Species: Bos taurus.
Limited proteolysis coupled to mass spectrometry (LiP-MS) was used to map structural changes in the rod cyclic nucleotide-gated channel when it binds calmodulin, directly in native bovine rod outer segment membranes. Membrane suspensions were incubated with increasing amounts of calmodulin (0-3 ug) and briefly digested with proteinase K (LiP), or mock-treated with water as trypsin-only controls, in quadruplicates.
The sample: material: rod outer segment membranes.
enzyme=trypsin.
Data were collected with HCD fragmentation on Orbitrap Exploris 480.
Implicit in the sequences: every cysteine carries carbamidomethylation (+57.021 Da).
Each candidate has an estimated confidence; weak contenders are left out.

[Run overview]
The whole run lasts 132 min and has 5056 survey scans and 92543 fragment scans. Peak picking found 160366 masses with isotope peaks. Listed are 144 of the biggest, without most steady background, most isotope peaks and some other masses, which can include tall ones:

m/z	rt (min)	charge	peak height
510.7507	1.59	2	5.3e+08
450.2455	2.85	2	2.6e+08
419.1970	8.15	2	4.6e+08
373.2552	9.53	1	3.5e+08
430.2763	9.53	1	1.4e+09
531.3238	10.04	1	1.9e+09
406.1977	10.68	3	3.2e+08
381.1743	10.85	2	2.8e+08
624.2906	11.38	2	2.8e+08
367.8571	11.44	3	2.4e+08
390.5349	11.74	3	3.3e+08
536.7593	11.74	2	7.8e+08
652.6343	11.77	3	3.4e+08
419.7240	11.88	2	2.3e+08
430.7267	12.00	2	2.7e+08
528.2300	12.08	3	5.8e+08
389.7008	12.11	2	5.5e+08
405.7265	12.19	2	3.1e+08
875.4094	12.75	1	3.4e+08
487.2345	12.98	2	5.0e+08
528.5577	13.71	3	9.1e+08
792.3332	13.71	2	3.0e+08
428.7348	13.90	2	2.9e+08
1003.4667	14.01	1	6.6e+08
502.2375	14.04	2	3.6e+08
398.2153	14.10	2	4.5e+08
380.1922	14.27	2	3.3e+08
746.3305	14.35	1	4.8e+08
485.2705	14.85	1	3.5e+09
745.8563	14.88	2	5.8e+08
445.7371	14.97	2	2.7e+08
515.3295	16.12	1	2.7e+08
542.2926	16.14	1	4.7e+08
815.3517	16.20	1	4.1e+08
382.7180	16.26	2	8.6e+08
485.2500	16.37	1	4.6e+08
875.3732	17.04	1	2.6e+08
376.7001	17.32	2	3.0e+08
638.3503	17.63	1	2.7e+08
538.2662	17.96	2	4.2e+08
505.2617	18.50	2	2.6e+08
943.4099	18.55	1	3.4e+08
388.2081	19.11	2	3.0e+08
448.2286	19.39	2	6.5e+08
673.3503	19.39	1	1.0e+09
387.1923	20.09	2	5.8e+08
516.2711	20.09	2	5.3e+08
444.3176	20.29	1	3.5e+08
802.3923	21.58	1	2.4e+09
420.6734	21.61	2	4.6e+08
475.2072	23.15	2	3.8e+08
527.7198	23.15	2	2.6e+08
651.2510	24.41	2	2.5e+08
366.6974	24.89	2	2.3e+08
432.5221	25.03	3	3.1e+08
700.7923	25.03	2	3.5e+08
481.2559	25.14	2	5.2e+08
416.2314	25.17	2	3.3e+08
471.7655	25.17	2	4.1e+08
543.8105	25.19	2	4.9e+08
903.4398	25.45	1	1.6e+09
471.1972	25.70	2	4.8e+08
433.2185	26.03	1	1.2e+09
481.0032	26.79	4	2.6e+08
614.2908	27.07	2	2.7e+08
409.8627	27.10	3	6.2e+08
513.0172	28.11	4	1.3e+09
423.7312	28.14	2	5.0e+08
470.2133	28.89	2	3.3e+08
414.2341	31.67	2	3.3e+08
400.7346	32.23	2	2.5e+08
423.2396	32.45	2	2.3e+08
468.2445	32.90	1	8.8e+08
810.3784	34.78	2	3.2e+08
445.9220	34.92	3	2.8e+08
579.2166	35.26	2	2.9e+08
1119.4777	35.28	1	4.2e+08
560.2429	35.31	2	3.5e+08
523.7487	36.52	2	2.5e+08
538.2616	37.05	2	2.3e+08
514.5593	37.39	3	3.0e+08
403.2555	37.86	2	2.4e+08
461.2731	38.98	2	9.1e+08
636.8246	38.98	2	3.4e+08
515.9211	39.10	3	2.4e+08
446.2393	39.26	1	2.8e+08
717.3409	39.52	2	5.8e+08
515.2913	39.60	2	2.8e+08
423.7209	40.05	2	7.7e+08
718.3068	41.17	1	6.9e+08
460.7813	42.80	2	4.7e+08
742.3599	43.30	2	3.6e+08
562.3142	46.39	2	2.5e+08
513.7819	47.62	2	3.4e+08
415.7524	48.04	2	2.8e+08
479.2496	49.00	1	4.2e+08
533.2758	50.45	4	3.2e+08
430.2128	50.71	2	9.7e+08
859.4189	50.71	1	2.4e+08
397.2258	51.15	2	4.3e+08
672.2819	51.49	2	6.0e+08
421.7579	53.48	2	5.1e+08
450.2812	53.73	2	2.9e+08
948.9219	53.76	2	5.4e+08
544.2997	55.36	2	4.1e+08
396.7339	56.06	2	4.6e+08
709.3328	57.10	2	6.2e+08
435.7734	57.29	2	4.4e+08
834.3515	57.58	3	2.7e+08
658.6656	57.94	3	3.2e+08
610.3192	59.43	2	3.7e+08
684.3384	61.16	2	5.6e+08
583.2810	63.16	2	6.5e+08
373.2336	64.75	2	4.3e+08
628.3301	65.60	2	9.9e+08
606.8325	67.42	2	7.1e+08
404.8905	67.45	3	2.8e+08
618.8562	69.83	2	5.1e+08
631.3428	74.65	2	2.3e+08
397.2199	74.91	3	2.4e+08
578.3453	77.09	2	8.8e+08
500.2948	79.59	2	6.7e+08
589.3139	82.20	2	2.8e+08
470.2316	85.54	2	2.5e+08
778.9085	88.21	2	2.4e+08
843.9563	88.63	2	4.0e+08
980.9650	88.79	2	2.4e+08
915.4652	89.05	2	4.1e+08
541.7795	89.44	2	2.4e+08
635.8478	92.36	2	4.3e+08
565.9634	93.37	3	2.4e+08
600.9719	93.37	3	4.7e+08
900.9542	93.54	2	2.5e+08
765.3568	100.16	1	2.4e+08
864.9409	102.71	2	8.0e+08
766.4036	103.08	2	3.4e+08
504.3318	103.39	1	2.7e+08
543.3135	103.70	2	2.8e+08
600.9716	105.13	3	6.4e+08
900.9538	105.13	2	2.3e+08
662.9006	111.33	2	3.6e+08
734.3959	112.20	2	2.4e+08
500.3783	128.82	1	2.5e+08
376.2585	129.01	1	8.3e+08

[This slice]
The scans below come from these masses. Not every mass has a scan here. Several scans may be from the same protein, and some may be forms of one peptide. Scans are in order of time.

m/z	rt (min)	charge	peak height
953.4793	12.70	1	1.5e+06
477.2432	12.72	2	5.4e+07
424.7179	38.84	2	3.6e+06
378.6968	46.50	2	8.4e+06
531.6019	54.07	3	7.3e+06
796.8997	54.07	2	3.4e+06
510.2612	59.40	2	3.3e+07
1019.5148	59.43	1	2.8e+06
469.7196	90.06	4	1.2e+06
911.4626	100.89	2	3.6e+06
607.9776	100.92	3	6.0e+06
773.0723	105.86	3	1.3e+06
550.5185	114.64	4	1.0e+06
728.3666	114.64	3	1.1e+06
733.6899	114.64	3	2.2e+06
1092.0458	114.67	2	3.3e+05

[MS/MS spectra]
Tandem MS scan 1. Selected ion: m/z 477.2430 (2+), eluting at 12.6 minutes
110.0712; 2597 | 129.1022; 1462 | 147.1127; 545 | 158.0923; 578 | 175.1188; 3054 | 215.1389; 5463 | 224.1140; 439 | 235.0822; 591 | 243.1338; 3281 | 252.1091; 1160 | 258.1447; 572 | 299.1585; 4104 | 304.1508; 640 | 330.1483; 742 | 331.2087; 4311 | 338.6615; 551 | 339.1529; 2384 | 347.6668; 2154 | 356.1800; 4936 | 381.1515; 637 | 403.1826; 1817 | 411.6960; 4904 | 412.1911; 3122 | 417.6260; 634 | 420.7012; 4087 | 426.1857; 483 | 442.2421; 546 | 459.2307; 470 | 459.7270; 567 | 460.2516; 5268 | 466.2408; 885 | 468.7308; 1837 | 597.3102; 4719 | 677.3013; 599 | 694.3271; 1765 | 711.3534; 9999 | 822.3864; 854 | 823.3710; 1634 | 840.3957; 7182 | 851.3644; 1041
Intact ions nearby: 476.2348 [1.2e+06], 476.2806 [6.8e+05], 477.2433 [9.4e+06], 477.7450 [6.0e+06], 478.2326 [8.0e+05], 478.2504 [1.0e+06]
Peptide call: IENHEGVR - confident, 99%
Interpreted peaks: {"y6": 711.3534, "y7": 840.3957, "a2": 215.1389, "y4": 460.2516, "y6^2": 356.1800, "y7-H2O^2": 411.6960, "y5": 597.3102, "y3": 331.2087, "y5^2": 299.1585, "y7^2": 420.7012, "b2": 243.1338, "y7-NH3^2": 412.1911, "y1": 175.1188, "immonium H": 110.0712, "y6-NH3^2": 347.6668, "p-NH3^2": 468.7308, "y6-NH3": 694.3271, "y7-NH3": 823.3710, "internal NH": 252.1091, "y7-H2O": 822.3864, "internal ENH": 381.1515, "y1-NH3": 158.0923, "y4-H2O": 442.2421, "internal NH-CO": 224.1140}

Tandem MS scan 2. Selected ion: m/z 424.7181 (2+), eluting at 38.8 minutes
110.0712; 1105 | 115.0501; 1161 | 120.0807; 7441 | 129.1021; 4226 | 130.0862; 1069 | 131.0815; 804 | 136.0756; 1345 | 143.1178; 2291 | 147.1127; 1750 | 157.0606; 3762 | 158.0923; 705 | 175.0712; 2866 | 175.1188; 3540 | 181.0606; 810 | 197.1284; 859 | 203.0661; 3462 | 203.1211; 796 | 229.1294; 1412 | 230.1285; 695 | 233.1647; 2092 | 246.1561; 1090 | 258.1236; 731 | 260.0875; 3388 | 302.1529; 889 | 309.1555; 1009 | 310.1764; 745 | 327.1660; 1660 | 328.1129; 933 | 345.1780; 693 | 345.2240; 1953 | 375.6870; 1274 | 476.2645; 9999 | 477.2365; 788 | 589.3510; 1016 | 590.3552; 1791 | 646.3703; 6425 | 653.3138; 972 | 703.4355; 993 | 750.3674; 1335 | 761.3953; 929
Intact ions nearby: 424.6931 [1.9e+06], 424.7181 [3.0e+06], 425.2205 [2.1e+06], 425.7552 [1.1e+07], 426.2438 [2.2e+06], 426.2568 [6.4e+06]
Peptide call: SDGIMVAR - confident, 99%
Interpreted peaks: {"y4": 476.2645, "y6": 646.3703, "y1": 175.1188, "b2": 203.0661, "b3": 260.0875, "a2": 175.0712, "y3": 345.2240, "y2-NH3": 229.1294, "y2": 246.1561, "y5": 589.3510, "y7": 761.3953, "internal GIM": 302.1529, "y1-NH3": 158.0923}

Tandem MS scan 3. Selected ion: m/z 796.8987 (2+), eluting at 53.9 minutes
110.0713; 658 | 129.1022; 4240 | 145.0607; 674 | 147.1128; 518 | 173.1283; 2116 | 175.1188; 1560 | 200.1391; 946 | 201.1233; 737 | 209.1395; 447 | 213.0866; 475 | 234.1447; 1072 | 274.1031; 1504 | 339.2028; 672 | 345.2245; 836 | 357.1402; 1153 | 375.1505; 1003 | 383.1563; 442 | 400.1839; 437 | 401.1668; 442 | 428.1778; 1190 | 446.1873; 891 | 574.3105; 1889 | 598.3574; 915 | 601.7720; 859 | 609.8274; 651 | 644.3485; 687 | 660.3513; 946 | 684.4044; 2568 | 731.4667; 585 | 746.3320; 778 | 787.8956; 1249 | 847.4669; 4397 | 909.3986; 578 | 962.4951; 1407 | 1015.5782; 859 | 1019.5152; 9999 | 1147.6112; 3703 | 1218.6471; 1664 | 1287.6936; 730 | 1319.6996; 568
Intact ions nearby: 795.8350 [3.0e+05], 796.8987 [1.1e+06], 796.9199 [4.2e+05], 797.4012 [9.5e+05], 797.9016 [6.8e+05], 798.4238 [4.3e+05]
Peptide call: SGETAKGDYPLEAVR - confident, 99%
Interpreted peaks: {"y9": 1019.5152, "y7": 847.4669, "y10": 1147.6112, "y6": 684.4044, "y10^2": 574.3105, "y11": 1218.6471, "y1": 175.1188, "b3": 274.1031, "y8": 962.4951, "p-H2O^2": 787.8956, "b5-H2O": 428.1778, "b4-H2O": 357.1402, "b4": 375.1505, "internal AK": 200.1391, "y12^2": 660.3513, "b5": 446.1873, "y3": 345.2245, "b8": 746.3320, "b2": 145.0607, "y11^2": 609.8274, "b9": 909.3986, "y12": 1319.6996}

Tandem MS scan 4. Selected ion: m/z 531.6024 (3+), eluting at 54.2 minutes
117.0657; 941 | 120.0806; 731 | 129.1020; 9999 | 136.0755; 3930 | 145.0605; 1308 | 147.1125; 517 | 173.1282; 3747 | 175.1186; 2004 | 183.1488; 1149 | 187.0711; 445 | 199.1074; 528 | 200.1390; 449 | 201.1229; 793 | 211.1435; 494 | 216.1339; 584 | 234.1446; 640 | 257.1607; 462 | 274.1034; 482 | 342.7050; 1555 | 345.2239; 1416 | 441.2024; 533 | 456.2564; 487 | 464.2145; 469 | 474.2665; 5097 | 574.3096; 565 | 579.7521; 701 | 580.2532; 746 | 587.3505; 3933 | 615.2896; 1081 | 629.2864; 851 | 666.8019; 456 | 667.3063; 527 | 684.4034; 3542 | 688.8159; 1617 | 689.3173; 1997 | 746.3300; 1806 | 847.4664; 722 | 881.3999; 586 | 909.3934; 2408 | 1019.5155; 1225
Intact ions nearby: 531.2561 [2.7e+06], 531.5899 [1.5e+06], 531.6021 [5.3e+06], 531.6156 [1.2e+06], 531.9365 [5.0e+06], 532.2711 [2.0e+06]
Same neutral mass as scan 3, at another charge and at about the same time. Recurring here: that scan's b8, b9, y1, y3, y6, y7, y9 and y10^2.
Peptide call: SGETAKGDYPLEAVR - confident, 99%
Interpreted peaks: {"y4": 474.2665, "y5": 587.3505, "immonium Y": 136.0755, "y6": 684.4034, "b9": 909.3934, "y1": 175.1186, "b8": 746.3300, "y6^2": 342.7050, "y3": 345.2239, "b2": 145.0605, "y9": 1019.5155, "internal PL-CO": 183.1488, "a2": 117.0657, "y7": 847.4664, "a9": 881.3999, "y10^2": 574.3096, "internal PL": 211.1435, "y4-H2O": 456.2564, "b3": 274.1034, "internal KGDY": 464.2145, "y2-NH3": 257.1607, "internal AK": 200.1390, "internal GE": 187.0711}

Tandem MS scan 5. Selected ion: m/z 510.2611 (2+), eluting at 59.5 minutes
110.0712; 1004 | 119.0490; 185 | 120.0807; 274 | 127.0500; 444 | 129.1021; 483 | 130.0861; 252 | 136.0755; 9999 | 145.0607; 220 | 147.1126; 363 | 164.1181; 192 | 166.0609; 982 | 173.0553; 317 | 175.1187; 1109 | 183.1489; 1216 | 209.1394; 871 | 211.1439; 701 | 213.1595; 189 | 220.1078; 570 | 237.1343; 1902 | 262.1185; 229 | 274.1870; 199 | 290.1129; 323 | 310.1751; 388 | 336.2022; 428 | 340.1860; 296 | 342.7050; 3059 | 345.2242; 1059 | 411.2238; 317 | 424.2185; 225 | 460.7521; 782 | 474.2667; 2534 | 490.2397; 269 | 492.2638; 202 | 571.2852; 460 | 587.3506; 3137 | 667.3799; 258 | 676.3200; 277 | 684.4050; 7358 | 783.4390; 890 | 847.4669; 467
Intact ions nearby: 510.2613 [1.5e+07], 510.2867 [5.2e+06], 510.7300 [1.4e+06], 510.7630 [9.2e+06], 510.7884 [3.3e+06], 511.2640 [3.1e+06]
Compared with scan 3, this peptide measures about 573.28 Da lighter. Shared peaks include scan 3's y1, y3, y6 and y7. Moved by the same mass: scan 3's b8 to 173.0553 (b2 here).
Peptide call: GDYPLEAVR - confident, 99%
Interpreted peaks: {"immonium Y": 136.0755, "y6": 684.4050, "y5": 587.3506, "y6^2": 342.7050, "y4": 474.2667, "internal PL-CO": 183.1489, "y1": 175.1187, "y3": 345.2242, "internal PL": 211.1439, "y7": 847.4669, "b2": 173.0553, "internal PLEA": 411.2238, "internal PLE": 340.1860, "y6-NH3": 667.3799, "a2": 145.0607, "y2": 274.1870}
Probable second peptide in the scan: VHVIFNYK, charge 2, m/z 510.29; its peaks: y1 147.1126, b2 237.1343, y2 310.1751, b3 336.2022, y3 424.2185, y4 571.2852, y6 783.4390

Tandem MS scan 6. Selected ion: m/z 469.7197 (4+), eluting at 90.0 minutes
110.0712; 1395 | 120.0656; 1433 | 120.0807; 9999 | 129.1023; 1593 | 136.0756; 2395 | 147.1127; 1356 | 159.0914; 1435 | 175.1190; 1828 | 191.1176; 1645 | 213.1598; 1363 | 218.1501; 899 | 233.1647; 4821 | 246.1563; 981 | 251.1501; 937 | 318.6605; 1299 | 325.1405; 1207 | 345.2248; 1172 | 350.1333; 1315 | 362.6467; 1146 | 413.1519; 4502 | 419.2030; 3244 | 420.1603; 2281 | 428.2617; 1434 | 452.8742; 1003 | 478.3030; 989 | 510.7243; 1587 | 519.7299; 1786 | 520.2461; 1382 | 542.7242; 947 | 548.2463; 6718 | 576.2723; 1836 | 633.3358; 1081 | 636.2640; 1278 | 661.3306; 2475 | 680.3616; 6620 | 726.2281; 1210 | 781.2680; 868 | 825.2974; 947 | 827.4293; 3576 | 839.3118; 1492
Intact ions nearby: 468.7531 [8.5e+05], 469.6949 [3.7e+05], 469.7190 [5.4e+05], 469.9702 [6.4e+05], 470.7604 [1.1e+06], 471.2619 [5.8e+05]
Peptide call: RFDEILEASDGIM(ox)VAR + a calcium ion in place of two protons (+37.947 Da) (site open) - tentative, 40%
Interpreted peaks: {"immonium F": 120.0807, "b4": 548.2463, "b3": 419.2030, "b5": 661.3306, "y1": 175.1190, "y4-CH4SO": 428.2617, "b11^2": 636.2640, "y3": 345.2248, "a5": 633.3358, "y2": 246.1563, "y10-H2O^2": 542.7242}

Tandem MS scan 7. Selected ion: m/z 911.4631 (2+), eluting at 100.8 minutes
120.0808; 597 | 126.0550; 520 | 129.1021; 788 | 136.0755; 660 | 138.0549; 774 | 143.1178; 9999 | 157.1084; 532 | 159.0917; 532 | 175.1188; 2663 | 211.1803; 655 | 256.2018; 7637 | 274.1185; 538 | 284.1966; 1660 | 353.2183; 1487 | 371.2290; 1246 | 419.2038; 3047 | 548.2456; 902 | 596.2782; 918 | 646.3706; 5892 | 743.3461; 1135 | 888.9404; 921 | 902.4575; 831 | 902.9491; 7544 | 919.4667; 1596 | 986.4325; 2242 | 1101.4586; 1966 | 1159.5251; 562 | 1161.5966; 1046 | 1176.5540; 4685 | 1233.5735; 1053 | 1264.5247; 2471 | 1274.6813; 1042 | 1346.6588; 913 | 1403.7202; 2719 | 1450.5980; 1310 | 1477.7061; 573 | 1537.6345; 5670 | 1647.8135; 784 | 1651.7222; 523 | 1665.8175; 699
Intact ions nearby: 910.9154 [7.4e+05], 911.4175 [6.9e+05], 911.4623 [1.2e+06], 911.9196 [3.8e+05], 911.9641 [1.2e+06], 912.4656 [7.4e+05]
Compared with scan 2, this peptide measures about 973.49 Da heavier. Recurring here: that scan's y1 and y6. Moved by the same mass: that scan's b2 to 1176.5540 (b10 here), b3 to 1233.5735 (b11 here).
Peptide call: RFDEILEASDGIMVAR - confident, 99%
Interpreted peaks: {"p-NH3^2": 902.9491, "y6": 646.3706, "b10": 1176.5540, "b3": 419.2038, "y13": 1403.7202, "y1": 175.1188, "y9": 919.4667, "b11": 1233.5735, "y11": 1161.5966, "y12": 1274.6813, "b12": 1346.6588, "b4": 548.2456, "p-H2O^2": 902.4575, "b15": 1647.8135, "y15": 1665.8175, "immonium F": 120.0808, "b13": 1477.7061, "b10-NH3": 1159.5251, "y1-H2O": 157.1084}

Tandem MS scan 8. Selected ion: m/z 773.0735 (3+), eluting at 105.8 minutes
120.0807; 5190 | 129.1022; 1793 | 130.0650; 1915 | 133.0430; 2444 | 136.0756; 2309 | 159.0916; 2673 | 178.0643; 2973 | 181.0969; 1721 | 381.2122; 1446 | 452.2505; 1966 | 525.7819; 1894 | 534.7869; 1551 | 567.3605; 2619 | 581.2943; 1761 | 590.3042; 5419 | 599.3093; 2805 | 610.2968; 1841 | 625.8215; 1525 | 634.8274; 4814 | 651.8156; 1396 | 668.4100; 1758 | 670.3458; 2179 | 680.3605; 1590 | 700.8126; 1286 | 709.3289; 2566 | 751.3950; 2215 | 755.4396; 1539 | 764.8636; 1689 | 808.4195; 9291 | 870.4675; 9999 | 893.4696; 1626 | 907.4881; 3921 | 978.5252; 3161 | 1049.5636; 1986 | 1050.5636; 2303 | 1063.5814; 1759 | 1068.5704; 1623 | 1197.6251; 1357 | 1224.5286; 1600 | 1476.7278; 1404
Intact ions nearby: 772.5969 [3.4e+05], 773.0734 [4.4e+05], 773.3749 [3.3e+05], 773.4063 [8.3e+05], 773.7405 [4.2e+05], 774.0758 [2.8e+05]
Peptide call: RLSPITSDPTEAAAVGAVEASFK - confident, 99%
Interpreted peaks: {"b8": 870.4675, "y8": 808.4195, "b11-H2O^2": 590.3042, "immonium F": 120.0807, "b12^2": 634.8274, "y9": 907.4881, "y10": 978.5252, "b11^2": 599.3093, "b5": 567.3605, "b10-H2O": 1050.5636, "y7": 751.3950, "b13^2": 670.3458, "y11": 1049.5636, "y4": 452.2505, "b10-H2O^2": 525.7819, "y1-H2O": 129.1022, "y5": 581.2943, "b6": 668.4100, "b10": 1068.5704, "y6": 680.3605, "b10^2": 534.7869, "b7": 755.4396, "b12-H2O^2": 625.8215, "y3": 381.2122}

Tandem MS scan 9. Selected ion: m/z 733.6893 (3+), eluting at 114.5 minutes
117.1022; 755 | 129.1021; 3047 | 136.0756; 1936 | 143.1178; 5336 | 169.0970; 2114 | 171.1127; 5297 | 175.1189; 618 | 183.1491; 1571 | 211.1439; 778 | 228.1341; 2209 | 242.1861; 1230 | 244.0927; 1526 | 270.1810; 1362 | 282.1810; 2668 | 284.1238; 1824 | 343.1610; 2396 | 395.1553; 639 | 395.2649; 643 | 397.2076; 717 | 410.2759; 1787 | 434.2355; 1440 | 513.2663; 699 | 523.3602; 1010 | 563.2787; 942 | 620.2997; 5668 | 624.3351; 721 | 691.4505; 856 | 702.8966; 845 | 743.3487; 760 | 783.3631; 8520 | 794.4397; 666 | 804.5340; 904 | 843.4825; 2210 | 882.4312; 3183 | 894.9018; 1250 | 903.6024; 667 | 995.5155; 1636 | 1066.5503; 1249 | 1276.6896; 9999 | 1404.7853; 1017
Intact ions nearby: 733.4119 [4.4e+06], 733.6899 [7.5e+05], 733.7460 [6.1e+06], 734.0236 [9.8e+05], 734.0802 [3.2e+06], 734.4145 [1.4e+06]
Peptide call: LSPITSDPTEAAAVGAVEASFK plus a calcium ion in place of two protons (+37.947 Da), site not determined - tentative, 40%
Interpreted peaks: {"y1-H2O": 129.1021, "y4-H2O": 434.2355, "a3": 270.1810, "y18^2": 894.9018, "y5-H2O": 563.2787, "y15^2": 743.3487}

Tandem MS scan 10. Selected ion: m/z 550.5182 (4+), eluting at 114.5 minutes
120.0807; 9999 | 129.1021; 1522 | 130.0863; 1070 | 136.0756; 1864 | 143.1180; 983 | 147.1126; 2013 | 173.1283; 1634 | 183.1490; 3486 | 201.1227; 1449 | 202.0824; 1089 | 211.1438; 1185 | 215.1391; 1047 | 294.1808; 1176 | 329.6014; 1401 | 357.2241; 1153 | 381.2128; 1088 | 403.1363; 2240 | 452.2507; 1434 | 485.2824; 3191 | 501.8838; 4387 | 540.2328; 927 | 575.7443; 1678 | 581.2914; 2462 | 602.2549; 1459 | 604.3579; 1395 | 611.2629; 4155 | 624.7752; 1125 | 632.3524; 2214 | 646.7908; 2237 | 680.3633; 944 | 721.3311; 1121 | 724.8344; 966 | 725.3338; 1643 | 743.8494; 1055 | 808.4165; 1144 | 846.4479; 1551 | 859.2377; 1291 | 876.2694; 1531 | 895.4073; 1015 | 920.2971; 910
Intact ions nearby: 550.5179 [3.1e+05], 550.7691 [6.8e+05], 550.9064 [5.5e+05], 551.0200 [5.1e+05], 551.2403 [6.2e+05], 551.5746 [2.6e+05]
Peptide call: LSPITSDPTEAAAVGAVEASFK, carrying a calcium ion in place of two protons (+37.947 Da) at an undetermined site - tentative, 40%
Interpreted peaks: {"immonium F": 120.0807, "y5": 581.2914, "y1": 147.1126, "a2": 173.1283, "y1-H2O": 129.1021, "b2": 201.1227, "y4": 452.2507, "y2": 294.1808, "y8": 808.4165, "y3": 381.2128, "y1-NH3": 130.0863, "y6": 680.3633}

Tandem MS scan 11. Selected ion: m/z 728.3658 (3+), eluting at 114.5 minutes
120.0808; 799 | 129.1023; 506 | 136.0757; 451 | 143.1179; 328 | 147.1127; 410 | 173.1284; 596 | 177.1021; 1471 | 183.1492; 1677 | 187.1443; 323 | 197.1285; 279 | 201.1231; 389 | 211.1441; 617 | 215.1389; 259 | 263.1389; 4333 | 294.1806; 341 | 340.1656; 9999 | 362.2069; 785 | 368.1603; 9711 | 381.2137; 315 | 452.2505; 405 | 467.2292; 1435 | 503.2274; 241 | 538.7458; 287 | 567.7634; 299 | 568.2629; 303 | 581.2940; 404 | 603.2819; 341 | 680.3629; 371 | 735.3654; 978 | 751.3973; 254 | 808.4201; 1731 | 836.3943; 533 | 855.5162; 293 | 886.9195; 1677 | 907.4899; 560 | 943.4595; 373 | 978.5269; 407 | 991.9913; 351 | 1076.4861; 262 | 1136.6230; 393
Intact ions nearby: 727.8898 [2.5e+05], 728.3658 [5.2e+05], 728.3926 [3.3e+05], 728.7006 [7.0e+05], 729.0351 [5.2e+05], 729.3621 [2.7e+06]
Against scan 8, the neutral mass is about 134.12 Da lighter. The peaks in common include that scan's y3, y4, y5, y6, y7, y8, y9 and y10.
Peptide call: LSPITSDPTEAAAVGAVEASFK with a sodium ion in place of a proton (+21.982 Da) (unlocalised) - fairly confident, 90%
Interpreted peaks: {"y8": 808.4201, "y18^2": 886.9195, "y15^2": 735.3654, "immonium F": 120.0808, "a2": 173.1284, "y9": 907.4899, "y17^2": 836.3943, "y1-H2O": 129.1023, "y1": 147.1127, "y10": 978.5269, "y4": 452.2505, "y5": 581.2940, "b2": 201.1231, "y19^2": 943.4595, "y6": 680.3629, "y20^2": 991.9913, "y2": 294.1806, "y3": 381.2137, "y7": 751.3973}

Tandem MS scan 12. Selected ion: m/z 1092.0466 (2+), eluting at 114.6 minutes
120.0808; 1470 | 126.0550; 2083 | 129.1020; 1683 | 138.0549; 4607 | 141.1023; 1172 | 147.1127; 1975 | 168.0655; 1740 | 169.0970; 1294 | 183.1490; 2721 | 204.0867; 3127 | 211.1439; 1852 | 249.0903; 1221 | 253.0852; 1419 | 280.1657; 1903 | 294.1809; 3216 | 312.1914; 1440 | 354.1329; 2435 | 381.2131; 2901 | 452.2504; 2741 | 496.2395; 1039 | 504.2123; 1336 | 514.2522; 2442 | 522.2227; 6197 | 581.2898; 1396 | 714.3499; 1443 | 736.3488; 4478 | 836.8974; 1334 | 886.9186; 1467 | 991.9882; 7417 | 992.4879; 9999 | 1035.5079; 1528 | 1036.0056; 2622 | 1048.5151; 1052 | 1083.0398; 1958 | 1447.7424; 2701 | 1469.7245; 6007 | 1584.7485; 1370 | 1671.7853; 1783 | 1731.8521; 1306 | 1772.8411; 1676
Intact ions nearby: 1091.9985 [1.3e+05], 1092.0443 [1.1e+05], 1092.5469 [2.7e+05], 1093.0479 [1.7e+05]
The same neutral mass as scan 11, in a different charge state and at about the same time. A modification may sit on another residue here, which would move the fragments between the two sites. Shared peaks include scan 11's y1, y2, y3, y4, y5, y18^2 and y20^2.
Peptide call: LSPITSDPTEAAAVGAVEASFK with a sodium ion in place of a proton (+21.982 Da) (unlocalised) - fairly confident, 90%
Interpreted peaks: {"y20^2 isotope": 992.4879, "y20^2": 991.9882, "b7": 736.3488, "y2": 294.1809, "y3": 381.2131, "y4": 452.2504, "internal PI-CO": 183.1490, "y15": 1447.7424, "y21^2 isotope": 1036.0056, "y1": 147.1127, "p-H2O^2": 1083.0398, "b3-H2O": 280.1657, "internal PI": 211.1439, "y17": 1671.7853, "y1-H2O": 129.1020, "y18": 1772.8411, "y21^2": 1035.5079, "immonium F": 120.0808, "y18^2": 886.9186, "internal PIT": 312.1914, "y5": 581.2898, "y16": 1584.7485, "b18": 1731.8521}

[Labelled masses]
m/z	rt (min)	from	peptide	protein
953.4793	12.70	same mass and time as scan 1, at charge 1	IENHEGVR	PKM2
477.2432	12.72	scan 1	IENHEGVR	PKM2
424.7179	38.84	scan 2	SDGIMVAR	PKM2
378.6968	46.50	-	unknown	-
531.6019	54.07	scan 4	SGETAKGDYPLEAVR	PKM2
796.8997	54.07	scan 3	SGETAKGDYPLEAVR	PKM2
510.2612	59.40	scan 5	GDYPLEAVR	PKM2
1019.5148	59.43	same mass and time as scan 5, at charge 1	GDYPLEAVR	PKM2
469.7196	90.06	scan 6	RFDEILEASDGIM(ox)VAR + a calcium ion in place of two protons (+37.947 Da) (site open) (only a guess)	PKM2, if the peptide is right
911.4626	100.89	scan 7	RFDEILEASDGIMVAR	PKM2
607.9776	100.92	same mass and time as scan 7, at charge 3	RFDEILEASDGIMVAR	PKM2
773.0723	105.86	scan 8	RLSPITSDPTEAAAVGAVEASFK	PKM2
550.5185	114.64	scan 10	LSPITSDPTEAAAVGAVEASFK, carrying a calcium ion in place of two protons (+37.947 Da) at an undetermined site (only a guess)	PKM2, if the peptide is right
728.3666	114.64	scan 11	LSPITSDPTEAAAVGAVEASFK, carrying a sodium ion in place of a proton (+21.982 Da) at an undetermined site	PKM2
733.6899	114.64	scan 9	LSPITSDPTEAAAVGAVEASFK and a calcium ion in place of two protons (+37.947 Da), position not fixed by the fragments (only a guess)	PKM2, if the peptide is right
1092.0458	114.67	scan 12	LSPITSDPTEAAAVGAVEASFK with a sodium ion in place of a proton (+21.982 Da) (unlocalised)	PKM2

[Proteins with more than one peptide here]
- Scans 1, 2, 3, 4, 5, 7, 8, 11 and 12: 7 peptides of Pyruvate kinase (PKM2, Q3ZC87). These scans cover residues 305-328, 396-410 and 434-456 of its 565 residues. Scans 6, 9 and 10 may belong here too.